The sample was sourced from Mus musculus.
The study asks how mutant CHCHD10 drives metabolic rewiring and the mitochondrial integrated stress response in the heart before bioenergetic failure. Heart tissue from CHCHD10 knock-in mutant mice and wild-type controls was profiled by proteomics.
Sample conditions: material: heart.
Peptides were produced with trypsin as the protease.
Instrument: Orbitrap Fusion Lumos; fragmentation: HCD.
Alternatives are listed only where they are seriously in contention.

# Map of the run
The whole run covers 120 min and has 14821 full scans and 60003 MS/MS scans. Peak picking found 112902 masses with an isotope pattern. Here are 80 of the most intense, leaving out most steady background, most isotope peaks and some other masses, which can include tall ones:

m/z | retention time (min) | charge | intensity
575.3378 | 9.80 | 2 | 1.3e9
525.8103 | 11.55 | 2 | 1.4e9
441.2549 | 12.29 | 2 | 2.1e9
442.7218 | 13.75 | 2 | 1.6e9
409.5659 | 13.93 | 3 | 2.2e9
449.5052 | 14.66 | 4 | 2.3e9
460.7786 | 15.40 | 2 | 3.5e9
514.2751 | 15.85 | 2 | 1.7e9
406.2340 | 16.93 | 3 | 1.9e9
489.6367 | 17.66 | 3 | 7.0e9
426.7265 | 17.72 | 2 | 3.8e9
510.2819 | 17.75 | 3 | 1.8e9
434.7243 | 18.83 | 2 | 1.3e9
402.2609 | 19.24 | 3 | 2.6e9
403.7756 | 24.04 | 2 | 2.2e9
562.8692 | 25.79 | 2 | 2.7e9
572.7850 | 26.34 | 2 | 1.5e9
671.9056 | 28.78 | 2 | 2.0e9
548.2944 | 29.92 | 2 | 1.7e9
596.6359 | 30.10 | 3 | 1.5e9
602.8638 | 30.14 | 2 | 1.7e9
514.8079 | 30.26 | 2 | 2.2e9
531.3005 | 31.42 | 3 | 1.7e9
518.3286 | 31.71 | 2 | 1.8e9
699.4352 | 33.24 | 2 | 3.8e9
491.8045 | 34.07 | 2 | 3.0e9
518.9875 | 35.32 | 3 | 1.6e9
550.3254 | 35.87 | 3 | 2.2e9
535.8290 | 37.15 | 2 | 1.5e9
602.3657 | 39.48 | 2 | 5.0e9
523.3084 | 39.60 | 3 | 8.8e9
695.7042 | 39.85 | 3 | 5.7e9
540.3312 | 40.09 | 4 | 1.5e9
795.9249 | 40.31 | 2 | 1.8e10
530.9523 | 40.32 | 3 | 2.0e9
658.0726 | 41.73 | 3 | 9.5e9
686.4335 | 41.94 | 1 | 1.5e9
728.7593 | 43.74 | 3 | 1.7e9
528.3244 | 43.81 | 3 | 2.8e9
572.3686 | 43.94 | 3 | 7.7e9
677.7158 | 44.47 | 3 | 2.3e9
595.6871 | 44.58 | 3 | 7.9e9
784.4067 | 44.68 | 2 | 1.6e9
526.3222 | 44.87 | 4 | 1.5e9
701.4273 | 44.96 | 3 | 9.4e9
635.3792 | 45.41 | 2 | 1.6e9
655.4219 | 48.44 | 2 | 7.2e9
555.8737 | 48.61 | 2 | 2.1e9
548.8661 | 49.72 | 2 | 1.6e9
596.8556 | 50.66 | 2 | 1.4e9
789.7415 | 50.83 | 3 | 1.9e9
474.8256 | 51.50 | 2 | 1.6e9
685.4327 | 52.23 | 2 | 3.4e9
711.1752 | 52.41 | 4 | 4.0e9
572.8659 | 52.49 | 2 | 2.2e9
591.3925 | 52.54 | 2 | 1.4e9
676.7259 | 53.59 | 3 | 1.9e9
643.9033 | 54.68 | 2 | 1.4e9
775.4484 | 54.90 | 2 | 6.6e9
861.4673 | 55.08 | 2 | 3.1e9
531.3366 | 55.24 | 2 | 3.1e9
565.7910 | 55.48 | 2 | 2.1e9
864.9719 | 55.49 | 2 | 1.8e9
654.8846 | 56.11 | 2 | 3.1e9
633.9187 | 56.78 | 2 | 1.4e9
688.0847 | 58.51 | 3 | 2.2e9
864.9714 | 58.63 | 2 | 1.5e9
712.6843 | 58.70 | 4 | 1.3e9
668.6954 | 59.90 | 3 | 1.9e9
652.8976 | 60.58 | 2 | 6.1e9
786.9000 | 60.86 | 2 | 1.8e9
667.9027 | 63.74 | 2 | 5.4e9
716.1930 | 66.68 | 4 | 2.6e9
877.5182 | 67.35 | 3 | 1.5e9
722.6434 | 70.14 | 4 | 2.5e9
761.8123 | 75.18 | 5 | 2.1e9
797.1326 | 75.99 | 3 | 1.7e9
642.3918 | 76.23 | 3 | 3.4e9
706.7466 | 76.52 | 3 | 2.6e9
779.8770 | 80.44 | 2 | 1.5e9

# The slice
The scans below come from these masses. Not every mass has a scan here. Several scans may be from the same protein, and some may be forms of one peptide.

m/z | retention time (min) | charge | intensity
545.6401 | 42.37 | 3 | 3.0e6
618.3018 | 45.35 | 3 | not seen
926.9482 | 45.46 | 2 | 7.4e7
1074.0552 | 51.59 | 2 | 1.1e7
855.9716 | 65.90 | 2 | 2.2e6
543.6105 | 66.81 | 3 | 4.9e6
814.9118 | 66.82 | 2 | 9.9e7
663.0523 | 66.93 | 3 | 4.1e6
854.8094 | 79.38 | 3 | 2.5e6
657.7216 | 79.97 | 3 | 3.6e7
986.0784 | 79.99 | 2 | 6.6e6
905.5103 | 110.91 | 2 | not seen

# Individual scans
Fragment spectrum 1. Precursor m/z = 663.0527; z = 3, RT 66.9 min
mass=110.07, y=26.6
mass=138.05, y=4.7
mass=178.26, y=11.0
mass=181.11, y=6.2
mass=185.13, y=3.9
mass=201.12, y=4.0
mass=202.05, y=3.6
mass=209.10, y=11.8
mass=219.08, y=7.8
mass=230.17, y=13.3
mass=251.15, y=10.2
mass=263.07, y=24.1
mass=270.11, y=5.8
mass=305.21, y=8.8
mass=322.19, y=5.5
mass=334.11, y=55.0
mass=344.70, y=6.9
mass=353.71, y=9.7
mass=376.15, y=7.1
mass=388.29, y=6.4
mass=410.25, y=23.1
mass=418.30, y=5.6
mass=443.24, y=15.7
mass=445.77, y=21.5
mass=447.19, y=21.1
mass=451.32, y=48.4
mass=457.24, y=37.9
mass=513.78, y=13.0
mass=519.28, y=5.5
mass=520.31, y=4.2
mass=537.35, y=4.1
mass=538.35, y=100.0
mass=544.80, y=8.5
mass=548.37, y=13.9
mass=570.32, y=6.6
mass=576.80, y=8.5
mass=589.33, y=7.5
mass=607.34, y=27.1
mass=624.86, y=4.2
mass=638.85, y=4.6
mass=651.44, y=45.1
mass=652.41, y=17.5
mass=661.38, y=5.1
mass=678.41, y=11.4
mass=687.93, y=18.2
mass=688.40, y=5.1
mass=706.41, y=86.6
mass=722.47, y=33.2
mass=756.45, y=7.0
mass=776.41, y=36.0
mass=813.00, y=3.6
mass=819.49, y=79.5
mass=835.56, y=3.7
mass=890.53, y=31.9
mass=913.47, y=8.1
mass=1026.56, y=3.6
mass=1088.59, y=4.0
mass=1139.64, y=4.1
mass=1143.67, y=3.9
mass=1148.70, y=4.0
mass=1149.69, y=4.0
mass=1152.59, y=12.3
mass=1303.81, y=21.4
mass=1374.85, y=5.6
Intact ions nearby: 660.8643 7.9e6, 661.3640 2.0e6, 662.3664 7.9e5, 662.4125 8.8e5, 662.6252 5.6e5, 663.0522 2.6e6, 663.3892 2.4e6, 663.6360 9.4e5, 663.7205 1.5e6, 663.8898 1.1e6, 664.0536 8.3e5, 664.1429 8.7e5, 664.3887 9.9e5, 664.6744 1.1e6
Ions assigned: [(451.32, "y1 +K[TMTpro]"), (538.35, "y2 +S"), (651.44, "y3 +I"), (722.47, "y4 +A"), (835.56, "y5 +L"), (520.31, "b2 +[TMTpro]-TN"), (607.34, "b3 +S"), (706.41, "b4 +V"), (819.49, "b5 +I"), (890.53, "b6 +A"), (1152.59, "b8 +M[Oxidation]D"), (589.33, "b3-H2O"), (688.40, "b4-H2O"), (1088.59, "b8-CH4SO"), (678.41, "a4"), (185.13, "int. IA"), (201.12, "int. IS"), (219.08, "int. AM[Oxidation]"), (263.07, "int. M[Oxidation]D"), (334.11, "int. AM[Oxidation]D"), (376.15, "int. M[Oxidation]DL"), (447.19, "int. IAM[Oxidation]D"), (305.21, "whole tag")]
Peptide call: [TMTpro]-TNSVIAM[Oxidation]DLAISK[TMTpro], 0.99
Another precursor seems to contribute: [TMTpro]-LNEDHLLHAPEFIIK[TMTpro]PR/4 at m/z 663.39, with b3 661.38, b4 776.41, b5 913.47, b6 1026.56, b7 1139.64, y8 1303.81, y9 1374.85

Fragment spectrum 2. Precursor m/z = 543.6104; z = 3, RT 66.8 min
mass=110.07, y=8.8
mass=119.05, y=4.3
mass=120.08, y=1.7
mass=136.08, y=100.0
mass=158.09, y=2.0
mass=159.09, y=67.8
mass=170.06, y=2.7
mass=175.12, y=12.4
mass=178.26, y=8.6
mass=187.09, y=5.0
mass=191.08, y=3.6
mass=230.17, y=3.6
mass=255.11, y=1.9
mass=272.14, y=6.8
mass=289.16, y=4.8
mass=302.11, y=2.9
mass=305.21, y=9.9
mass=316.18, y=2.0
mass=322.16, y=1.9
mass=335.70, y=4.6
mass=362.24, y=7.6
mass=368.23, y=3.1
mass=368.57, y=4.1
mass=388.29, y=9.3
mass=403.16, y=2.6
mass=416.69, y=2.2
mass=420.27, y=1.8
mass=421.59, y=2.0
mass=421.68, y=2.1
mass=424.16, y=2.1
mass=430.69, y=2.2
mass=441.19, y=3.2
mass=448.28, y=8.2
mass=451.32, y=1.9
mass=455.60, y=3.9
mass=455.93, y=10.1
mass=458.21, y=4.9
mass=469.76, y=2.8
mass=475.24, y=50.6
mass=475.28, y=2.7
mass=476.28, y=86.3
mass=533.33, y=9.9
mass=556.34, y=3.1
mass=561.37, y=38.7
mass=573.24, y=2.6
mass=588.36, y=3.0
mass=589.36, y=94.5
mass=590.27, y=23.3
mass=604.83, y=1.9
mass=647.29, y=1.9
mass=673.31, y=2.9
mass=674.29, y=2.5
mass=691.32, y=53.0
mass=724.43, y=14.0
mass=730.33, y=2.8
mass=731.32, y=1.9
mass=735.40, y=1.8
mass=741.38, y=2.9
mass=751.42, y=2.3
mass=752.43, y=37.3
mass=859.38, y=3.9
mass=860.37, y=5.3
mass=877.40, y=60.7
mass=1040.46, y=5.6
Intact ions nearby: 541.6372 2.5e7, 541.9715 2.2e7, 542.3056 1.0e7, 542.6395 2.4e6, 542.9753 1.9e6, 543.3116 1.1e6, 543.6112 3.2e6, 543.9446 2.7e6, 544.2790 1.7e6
Ions assigned: [(175.12, "y1 +R"), (289.16, "y2 +N"), (475.24, "y3 +W"), (590.27, "y4 +D"), (691.32, "y5 +T"), (877.40, "y6 +W"), (1040.46, "y7 +Y"), (362.24, "b1 +[TMTpro]-G"), (476.28, "b2 +N"), (589.36, "b3 +L"), (752.43, "b4 +Y"), (158.09, "y1-NH3"), (272.14, "y2-NH3"), (458.21, "y3-NH3"), (573.24, "y4-NH3"), (673.31, "y5-H2O"), (674.29, "y5-NH3"), (859.38, "y6-H2O"), (860.37, "y6-NH3"), (430.69, "y6-NH3++"), (735.40, "b4-NH3"), (448.28, "a2"), (561.37, "a3"), (724.43, "a4"), (302.11, "int. DW"), (403.16, "int. WTD"), (136.08, "immonium Y"), (159.09, "immonium W"), (305.21, "whole tag")]
Peptide call: [TMTpro]-GNLYWTDWNR, 0.99

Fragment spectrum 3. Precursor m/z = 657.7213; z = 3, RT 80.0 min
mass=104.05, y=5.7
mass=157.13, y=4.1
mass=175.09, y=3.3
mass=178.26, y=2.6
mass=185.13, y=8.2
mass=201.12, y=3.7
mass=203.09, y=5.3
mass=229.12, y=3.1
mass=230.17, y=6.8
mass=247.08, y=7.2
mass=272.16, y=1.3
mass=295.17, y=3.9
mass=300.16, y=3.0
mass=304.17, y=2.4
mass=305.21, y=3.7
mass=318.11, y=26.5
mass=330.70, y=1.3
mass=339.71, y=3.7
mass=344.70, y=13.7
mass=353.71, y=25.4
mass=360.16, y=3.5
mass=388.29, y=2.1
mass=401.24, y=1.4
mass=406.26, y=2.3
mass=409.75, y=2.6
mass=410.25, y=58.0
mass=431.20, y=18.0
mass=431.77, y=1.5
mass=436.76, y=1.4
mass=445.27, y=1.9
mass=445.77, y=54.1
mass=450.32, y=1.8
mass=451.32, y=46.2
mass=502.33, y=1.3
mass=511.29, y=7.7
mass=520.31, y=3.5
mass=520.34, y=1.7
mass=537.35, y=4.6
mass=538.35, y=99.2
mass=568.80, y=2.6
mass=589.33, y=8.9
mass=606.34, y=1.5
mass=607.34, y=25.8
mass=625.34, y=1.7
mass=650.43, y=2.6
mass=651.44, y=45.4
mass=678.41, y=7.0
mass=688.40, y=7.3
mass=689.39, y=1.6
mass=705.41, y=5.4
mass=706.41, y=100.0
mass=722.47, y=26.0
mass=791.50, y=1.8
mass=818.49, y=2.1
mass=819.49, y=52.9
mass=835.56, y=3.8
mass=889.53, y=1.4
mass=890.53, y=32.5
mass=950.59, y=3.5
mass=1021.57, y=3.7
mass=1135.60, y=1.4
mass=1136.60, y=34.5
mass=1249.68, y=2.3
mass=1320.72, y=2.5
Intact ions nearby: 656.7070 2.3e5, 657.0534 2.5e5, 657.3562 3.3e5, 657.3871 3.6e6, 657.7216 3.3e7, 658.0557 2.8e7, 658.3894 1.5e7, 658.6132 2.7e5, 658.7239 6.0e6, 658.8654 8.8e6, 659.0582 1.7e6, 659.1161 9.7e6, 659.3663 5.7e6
Relative to scan 1, this peptide measures about 15.99 Da lighter. The peaks in common include scan 1's b4, b5, b6, y1, y2, y3, y4 and y5. Shifted by that mass: scan 1's b8 to 1136.60.
Ions assigned: [(451.32, "y1 +K[TMTpro]"), (538.35, "y2 +S"), (651.44, "y3 +I"), (722.47, "y4 +A"), (835.56, "y5 +L"), (950.59, "y6 +D"), (406.26, "b1 +[TMTpro]-T"), (520.31, "b2 +N"), (607.34, "b3 +S"), (706.41, "b4 +V"), (819.49, "b5 +I"), (890.53, "b6 +A"), (1021.57, "b7 +M"), (1136.60, "b8 +D"), (1249.68, "b9 +L"), (1320.72, "b10 +A"), (520.34, "y2-H2O"), (589.33, "b3-H2O"), (688.40, "b4-H2O"), (689.39, "b4-NH3"), (678.41, "a4"), (791.50, "a5"), (157.13, "int. IA-CO"), (175.09, "int. AM-CO"), (185.13, "int. IA"), (201.12, "int. IS"), (203.09, "int. AM"), (229.12, "int. DL"), (247.08, "int. MD"), (272.16, "int. AIS"), (300.16, "int. DLA"), (318.11, "int. AMD"), (360.16, "int. MDL"), (431.20, "int. IAMD"), (104.05, "immonium M"), (305.21, "whole tag")]
Peptide call: [TMTpro]-TNSVIAMDLAISK[TMTpro], 0.99

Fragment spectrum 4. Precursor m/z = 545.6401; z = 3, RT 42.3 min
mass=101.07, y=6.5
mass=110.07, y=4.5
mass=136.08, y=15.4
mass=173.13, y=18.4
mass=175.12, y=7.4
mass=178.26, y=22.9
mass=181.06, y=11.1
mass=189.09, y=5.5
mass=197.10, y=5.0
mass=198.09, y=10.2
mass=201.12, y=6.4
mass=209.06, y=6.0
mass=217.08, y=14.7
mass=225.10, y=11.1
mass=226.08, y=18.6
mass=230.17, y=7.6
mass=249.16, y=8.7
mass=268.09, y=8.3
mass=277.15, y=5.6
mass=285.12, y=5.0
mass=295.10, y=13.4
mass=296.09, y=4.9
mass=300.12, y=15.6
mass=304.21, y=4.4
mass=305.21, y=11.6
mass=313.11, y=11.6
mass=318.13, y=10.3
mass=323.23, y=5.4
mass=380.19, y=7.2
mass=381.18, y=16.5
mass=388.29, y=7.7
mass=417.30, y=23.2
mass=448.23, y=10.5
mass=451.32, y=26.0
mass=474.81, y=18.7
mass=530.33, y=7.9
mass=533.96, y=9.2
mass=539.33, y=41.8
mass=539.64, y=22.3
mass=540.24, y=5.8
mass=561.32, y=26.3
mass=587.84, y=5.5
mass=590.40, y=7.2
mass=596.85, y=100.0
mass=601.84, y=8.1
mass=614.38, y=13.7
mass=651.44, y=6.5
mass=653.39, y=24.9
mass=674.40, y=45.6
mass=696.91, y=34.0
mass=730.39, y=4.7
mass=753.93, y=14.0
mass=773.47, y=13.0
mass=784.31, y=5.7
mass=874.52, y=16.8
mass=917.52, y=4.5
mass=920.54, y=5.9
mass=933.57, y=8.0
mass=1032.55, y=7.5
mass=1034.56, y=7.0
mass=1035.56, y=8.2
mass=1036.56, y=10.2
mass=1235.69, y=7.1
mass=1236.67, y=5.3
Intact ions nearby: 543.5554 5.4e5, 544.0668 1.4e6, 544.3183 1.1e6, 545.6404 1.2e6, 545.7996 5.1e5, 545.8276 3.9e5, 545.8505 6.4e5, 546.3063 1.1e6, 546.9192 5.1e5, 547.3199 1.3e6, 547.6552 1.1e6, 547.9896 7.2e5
Ions assigned: [(451.32, "y1 +K[TMTpro]"), (304.21, "y2++ +R"), (417.30, "y4++ +LI"), (474.81, "y5++ +D"), (539.33, "y6++ +E"), (596.85, "y7++ +D"), (653.39, "y8++ +L"), (696.91, "y9++ +S"), (753.93, "y10++ +N"), (590.40, "y2-NH3"), (530.33, "y6-H2O++"), (587.84, "y7-H2O++"), (225.10, "b2-H2O"), (226.08, "b2-NH3"), (313.11, "b3-NH3"), (540.24, "b5-H2O"), (784.31, "b7-H2O"), (101.07, "a1"), (539.64, "precursor-H2O+++"), (173.13, "int. SL-CO"), (201.12, "int. SL"), (305.21, "whole tag")]
Peptide call: QNSLDEDLIRK[TMTpro], 0.99

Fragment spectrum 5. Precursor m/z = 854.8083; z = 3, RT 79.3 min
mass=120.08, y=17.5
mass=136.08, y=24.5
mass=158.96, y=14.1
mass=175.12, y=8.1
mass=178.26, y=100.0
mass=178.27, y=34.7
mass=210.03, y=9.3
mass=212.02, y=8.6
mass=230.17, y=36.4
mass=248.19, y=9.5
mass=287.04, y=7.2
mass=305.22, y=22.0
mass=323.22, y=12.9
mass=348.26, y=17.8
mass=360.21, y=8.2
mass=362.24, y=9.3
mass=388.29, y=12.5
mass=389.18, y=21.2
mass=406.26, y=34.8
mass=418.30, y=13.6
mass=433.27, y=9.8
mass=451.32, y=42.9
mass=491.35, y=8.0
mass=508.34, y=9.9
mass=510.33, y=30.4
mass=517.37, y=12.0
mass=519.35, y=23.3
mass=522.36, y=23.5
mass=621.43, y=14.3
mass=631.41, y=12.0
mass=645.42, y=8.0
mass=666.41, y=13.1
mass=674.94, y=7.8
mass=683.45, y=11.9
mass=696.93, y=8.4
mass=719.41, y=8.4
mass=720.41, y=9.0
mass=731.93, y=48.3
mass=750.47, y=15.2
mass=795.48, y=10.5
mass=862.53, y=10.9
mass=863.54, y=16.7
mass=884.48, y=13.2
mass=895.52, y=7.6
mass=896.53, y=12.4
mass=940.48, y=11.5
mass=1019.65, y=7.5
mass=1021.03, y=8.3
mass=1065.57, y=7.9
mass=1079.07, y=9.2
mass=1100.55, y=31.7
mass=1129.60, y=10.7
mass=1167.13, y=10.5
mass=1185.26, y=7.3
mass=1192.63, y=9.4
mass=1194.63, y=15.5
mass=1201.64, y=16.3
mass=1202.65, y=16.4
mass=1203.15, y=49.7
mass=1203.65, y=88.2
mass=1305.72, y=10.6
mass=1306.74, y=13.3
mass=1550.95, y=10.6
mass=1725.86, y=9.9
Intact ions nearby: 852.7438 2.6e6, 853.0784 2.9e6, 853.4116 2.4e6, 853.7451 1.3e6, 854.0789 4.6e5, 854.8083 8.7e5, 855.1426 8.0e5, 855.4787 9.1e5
Ions assigned: [(451.32, "y1 +K[TMTpro]"), (522.36, "y2 +A"), (621.43, "y3 +V"), (750.47, "y4 +E"), (863.54, "y5 +I"), (1019.65, "y6 +R"), (510.33, "y6++"), (731.93, "y10++"), (1079.07, "y15++"), (406.26, "b1 +[TMTpro]-T"), (519.35, "b2 +I"), (666.41, "b3 +F"), (884.48, "b4 +W[Dioxidation]"), (1100.55, "b6 +TD"), (1021.03, "b14++"), (940.48, "y13-NH3++"), (491.35, "a2"), (120.08, "immonium F"), (305.22, "whole tag")]
Peptide call: [TMTpro]-TIFW[Dioxidation]TDSQLDRIEVAK[TMTpro], 0.90

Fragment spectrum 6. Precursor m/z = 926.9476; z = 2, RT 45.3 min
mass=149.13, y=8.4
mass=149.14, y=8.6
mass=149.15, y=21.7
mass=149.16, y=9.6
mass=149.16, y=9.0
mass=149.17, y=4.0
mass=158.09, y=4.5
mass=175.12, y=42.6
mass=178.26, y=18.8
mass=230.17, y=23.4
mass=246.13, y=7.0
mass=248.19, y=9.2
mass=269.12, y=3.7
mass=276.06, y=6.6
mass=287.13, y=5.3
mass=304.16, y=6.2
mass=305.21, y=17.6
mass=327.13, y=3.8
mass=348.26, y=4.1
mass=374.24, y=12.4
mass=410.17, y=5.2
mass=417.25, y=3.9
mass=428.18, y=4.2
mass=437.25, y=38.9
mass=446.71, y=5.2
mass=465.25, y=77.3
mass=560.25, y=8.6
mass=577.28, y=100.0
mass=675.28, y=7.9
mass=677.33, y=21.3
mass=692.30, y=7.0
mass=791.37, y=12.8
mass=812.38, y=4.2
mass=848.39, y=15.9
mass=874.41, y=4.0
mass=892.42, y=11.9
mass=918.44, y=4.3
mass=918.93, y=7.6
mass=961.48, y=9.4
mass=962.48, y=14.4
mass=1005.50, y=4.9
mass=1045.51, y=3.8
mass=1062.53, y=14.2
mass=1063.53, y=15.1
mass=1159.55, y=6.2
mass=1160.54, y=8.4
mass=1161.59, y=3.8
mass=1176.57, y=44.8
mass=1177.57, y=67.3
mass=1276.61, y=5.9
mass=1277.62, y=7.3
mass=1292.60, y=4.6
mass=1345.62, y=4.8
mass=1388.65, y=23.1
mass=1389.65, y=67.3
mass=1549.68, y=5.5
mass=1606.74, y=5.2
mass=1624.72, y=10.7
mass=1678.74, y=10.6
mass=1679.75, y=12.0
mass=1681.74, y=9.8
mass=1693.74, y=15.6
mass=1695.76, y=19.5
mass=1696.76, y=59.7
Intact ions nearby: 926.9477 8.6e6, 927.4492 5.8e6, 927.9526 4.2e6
Ions assigned: [(175.12, "y1 +R"), (304.16, "y2 +E"), (417.25, "y3 +I"), (577.28, "y4 +C[Carbamidomethyl]"), (692.30, "y5 +D"), (848.39, "y7 +GV"), (961.48, "y8 +L"), (1176.57, "y10 +NT"), (1388.65, "y12 +PD"), (465.25, "b1 +[TMTpro]-C[Carbamidomethyl]"), (677.33, "b3 +PD"), (791.37, "b4 +N"), (892.42, "b5 +T"), (1005.50, "b6 +L"), (1062.53, "b7 +G"), (1161.59, "b8 +V"), (1276.61, "b9 +D"), (158.09, "y1-NH3"), (287.13, "y2-NH3"), (560.25, "y4-NH3"), (675.28, "y5-NH3"), (1159.55, "y10-NH3"), (874.41, "b5-H2O"), (437.25, "a1"), (918.44, "precursor-NH3++"), (276.06, "int. DC[Carbamidomethyl]"), (327.13, "int. PDN"), (428.18, "int. PDNT"), (305.21, "whole tag"), (918.93, "precursor-NH3++ iso1"), (1063.53, "b7 iso1"), (1277.62, "b9 iso1")]
Peptide call: [TMTpro]-C[Carbamidomethyl]PDNTLGVDC[Carbamidomethyl]IER, 0.99

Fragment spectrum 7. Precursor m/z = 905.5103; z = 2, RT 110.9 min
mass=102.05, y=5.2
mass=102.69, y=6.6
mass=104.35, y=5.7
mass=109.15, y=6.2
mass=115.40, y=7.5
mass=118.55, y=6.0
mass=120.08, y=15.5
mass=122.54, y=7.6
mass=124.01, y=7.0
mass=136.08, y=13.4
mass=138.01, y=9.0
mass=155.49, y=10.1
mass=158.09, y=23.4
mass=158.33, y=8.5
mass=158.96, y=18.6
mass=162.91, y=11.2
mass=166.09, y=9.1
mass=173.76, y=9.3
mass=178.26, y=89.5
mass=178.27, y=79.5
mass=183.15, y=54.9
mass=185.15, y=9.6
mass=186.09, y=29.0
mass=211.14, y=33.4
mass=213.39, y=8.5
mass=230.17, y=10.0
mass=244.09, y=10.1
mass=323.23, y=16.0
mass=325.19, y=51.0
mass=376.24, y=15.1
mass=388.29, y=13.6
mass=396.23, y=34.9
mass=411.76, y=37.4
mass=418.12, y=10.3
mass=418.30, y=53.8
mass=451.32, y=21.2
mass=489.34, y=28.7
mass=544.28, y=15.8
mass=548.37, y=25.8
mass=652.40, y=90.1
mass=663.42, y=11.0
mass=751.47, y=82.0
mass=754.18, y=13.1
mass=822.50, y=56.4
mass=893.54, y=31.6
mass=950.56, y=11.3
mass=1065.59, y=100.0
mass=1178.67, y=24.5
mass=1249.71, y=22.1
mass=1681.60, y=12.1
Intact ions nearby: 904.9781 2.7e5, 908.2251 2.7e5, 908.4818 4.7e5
Ions assigned: [(166.09, "y1 +F"), (418.30, "b1 +[TMTpro]-L"), (489.34, "b2 +A"), (652.40, "b3 +Y"), (751.47, "b4 +V"), (822.50, "b5 +A"), (893.54, "b6 +A"), (950.56, "b7 +G"), (1065.59, "b8 +D"), (1178.67, "b9 +L"), (1249.71, "b10 +A"), (544.28, "y5-NH3"), (158.09, "int. NA-CO"), (183.15, "int. PI-CO"), (186.09, "int. NA"), (211.14, "int. PI"), (244.09, "int. AGD"), (325.19, "int. PIN"), (396.23, "int. APIN"), (120.08, "immonium F"), (136.08, "immonium Y")]
Peptide call: [TMTpro]-LAYVAAGDLAPINAF, 0.99

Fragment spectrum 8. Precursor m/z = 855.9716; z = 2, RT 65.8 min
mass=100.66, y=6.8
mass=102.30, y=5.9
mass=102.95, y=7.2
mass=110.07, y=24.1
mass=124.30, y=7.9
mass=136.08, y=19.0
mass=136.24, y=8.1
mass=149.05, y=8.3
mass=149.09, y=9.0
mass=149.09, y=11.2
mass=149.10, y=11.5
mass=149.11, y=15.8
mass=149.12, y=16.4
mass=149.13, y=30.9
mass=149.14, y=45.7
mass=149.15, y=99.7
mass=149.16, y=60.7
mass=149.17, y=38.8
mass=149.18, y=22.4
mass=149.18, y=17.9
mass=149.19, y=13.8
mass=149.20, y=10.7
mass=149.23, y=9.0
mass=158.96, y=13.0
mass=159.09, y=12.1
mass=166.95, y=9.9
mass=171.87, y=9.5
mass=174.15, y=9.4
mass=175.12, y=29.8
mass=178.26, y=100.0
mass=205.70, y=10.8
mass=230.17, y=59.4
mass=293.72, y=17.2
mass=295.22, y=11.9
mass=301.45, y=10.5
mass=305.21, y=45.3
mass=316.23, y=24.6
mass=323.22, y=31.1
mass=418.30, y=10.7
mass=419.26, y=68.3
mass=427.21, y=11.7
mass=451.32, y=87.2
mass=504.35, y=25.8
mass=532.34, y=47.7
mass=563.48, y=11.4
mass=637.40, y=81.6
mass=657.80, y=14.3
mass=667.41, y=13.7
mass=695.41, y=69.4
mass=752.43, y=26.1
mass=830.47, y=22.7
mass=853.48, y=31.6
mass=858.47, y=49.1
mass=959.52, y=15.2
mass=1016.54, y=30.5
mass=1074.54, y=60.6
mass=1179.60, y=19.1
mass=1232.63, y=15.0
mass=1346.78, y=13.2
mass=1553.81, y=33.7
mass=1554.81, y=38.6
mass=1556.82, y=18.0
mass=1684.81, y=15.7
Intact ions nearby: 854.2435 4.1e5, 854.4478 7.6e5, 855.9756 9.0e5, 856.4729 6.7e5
Ions assigned: [(451.32, "y1 +K[TMTpro]"), (637.40, "y2 +W"), (752.43, "y3 +D"), (853.48, "y4 +T"), (1016.54, "y5 +Y"), (1179.60, "y6 +Y"), (419.26, "b1 +[TMTpro]-N"), (532.34, "b2 +L"), (695.41, "b3 +Y"), (858.47, "b4 +Y"), (959.52, "b5 +T"), (1074.54, "b6 +D"), (504.35, "a2"), (667.41, "a3"), (830.47, "a4"), (136.08, "immonium Y"), (159.09, "immonium W"), (305.21, "whole tag")]
Peptide call: [TMTpro]-NLYYTDWK[TMTpro], 0.99

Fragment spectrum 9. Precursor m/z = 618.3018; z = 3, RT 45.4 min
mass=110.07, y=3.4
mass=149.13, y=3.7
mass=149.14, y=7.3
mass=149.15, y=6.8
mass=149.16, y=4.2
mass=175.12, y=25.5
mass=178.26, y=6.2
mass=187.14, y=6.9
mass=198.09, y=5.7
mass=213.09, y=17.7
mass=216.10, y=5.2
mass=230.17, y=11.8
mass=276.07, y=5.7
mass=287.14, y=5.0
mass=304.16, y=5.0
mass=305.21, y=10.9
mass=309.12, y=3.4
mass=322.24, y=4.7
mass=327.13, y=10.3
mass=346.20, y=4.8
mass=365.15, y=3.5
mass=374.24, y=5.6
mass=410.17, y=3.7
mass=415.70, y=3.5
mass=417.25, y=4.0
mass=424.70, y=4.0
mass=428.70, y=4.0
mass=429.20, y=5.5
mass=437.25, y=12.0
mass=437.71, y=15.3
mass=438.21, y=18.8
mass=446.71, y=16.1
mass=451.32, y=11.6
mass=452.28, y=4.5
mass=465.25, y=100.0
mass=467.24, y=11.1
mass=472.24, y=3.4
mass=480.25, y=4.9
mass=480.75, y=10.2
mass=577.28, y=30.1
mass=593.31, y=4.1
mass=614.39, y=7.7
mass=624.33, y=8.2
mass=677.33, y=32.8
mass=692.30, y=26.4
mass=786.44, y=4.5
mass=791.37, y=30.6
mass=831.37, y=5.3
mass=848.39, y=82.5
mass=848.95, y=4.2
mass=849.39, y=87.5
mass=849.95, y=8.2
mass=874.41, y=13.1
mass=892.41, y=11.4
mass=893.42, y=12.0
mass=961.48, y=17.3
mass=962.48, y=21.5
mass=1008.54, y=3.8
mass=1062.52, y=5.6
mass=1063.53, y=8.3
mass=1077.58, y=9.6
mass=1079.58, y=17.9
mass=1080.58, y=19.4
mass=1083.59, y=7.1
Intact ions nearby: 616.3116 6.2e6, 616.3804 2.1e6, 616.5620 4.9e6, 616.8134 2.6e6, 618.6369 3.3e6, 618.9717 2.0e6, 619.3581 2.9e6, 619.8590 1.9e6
Same neutral mass as scan 6, at another charge and at about the same time. The peaks in common include that scan's b7, y1, y2, y3, y4, y5, y7 and y8.
Ions assigned: [(175.12, "y1 +R"), (304.16, "y2 +E"), (417.25, "y3 +I"), (577.28, "y4 +C[Carbamidomethyl]"), (692.30, "y5 +D"), (848.39, "y7 +GV"), (424.70, "y7++"), (961.48, "y8 +L"), (465.25, "b1 +[TMTpro]-C[Carbamidomethyl]"), (677.33, "b3 +PD"), (791.37, "b4 +N"), (892.41, "b5 +T"), (1062.52, "b7 +LG"), (287.14, "y2-NH3"), (831.37, "y7-NH3"), (415.70, "y7-H2O++"), (472.24, "y8-H2O++"), (874.41, "b5-H2O"), (437.25, "a1"), (198.09, "int. NT-H2O"), (213.09, "int. PD"), (216.10, "int. NT"), (276.07, "int. DC[Carbamidomethyl]"), (327.13, "int. PDN"), (305.21, "whole tag"), (849.39, "y7 iso1"), (893.42, "b5 iso1")]
Peptide call: [TMTpro]-C[Carbamidomethyl]PDNTLGVDC[Carbamidomethyl]IER, 0.99

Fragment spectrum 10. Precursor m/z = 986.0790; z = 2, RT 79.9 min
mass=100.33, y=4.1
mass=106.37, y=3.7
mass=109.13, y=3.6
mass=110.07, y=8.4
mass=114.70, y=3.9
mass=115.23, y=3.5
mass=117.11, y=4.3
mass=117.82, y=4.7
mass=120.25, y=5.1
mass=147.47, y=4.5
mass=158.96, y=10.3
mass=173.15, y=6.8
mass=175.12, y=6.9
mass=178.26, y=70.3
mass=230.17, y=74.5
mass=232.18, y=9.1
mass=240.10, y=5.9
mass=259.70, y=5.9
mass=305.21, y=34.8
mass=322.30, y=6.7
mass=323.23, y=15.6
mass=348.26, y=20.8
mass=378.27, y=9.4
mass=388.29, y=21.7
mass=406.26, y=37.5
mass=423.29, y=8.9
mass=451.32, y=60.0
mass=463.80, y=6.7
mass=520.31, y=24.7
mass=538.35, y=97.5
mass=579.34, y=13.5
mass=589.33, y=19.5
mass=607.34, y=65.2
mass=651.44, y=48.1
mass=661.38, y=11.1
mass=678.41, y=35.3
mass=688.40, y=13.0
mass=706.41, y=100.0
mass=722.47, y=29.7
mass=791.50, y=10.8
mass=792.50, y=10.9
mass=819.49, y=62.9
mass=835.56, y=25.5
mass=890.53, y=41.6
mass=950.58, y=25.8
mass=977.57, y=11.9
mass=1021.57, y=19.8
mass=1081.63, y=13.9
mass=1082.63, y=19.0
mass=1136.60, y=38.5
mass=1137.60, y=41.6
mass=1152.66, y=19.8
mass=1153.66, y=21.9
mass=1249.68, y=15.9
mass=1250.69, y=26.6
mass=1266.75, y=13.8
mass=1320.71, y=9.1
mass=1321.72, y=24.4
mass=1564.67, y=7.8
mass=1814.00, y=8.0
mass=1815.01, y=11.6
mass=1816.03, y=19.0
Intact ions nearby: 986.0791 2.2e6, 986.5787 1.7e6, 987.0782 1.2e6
The same neutral mass as scan 3, at another charge and at about the same time. Recurring here: that scan's b9, b10, y1, y2, y3, y4, y5 and y6.
Ions assigned: [(451.32, "y1 +K[TMTpro]"), (538.35, "y2 +S"), (651.44, "y3 +I"), (722.47, "y4 +A"), (835.56, "y5 +L"), (950.58, "y6 +D"), (1081.63, "y7 +M"), (1152.66, "y8 +A"), (406.26, "b1 +[TMTpro]-T"), (520.31, "b2 +N"), (607.34, "b3 +S"), (706.41, "b4 +V"), (819.49, "b5 +I"), (890.53, "b6 +A"), (1021.57, "b7 +M"), (1136.60, "b8 +D"), (1249.68, "b9 +L"), (1320.71, "b10 +A"), (589.33, "b3-H2O"), (688.40, "b4-H2O"), (378.27, "a1"), (579.34, "a3"), (678.41, "a4"), (791.50, "a5"), (305.21, "whole tag"), (792.50, "a5 iso1"), (1137.60, "b8 iso1"), (1153.66, "y8 iso1")]
Peptide call: [TMTpro]-TNSVIAMDLAISK[TMTpro], 0.99

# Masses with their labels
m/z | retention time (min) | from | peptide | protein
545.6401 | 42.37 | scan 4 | QNSLDEDLIRK[TMTpro] | Uba1
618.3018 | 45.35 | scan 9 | [TMTpro]-C[Carbamidomethyl]PDNTLGVDC[Carbamidomethyl]IER | Nid1
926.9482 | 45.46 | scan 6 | [TMTpro]-C[Carbamidomethyl]PDNTLGVDC[Carbamidomethyl]IER | Nid1
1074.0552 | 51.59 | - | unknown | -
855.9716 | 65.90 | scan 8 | [TMTpro]-NLYYTDWK[TMTpro] | Nid1
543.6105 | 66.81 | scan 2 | [TMTpro]-GNLYWTDWNR | Nid1 (or a close relative)
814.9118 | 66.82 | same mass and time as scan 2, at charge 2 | [TMTpro]-GNLYWTDWNR | Nid1 (or a close relative)
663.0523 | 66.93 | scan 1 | [TMTpro]-TNSVIAM[Oxidation]DLAISK[TMTpro] | Nid1
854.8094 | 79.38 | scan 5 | [TMTpro]-TIFW[Dioxidation]TDSQLDRIEVAK[TMTpro] | Nid1
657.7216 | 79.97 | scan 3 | [TMTpro]-TNSVIAMDLAISK[TMTpro] | Nid1
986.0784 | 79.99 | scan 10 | [TMTpro]-TNSVIAMDLAISK[TMTpro] | Nid1
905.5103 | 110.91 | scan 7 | [TMTpro]-LAYVAAGDLAPINAF | Uba1

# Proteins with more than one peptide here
- Scans 1, 2, 3, 5, 6, 8, 9 and 10: 5 peptides of Nidogen-1 (Nid1, P10493). These scans cover residues 1032-1047, 1074-1083, 1160-1180 and 1232-1244 of its 1245 residues. 1 of the peptides could also come from a close relative.
- Scans 4 and 7: 2 peptides of Ubiquitin-like modifier-activating enzyme 1 (Uba1, Q02053). These scans cover residues 375-400 of its 1058 residues.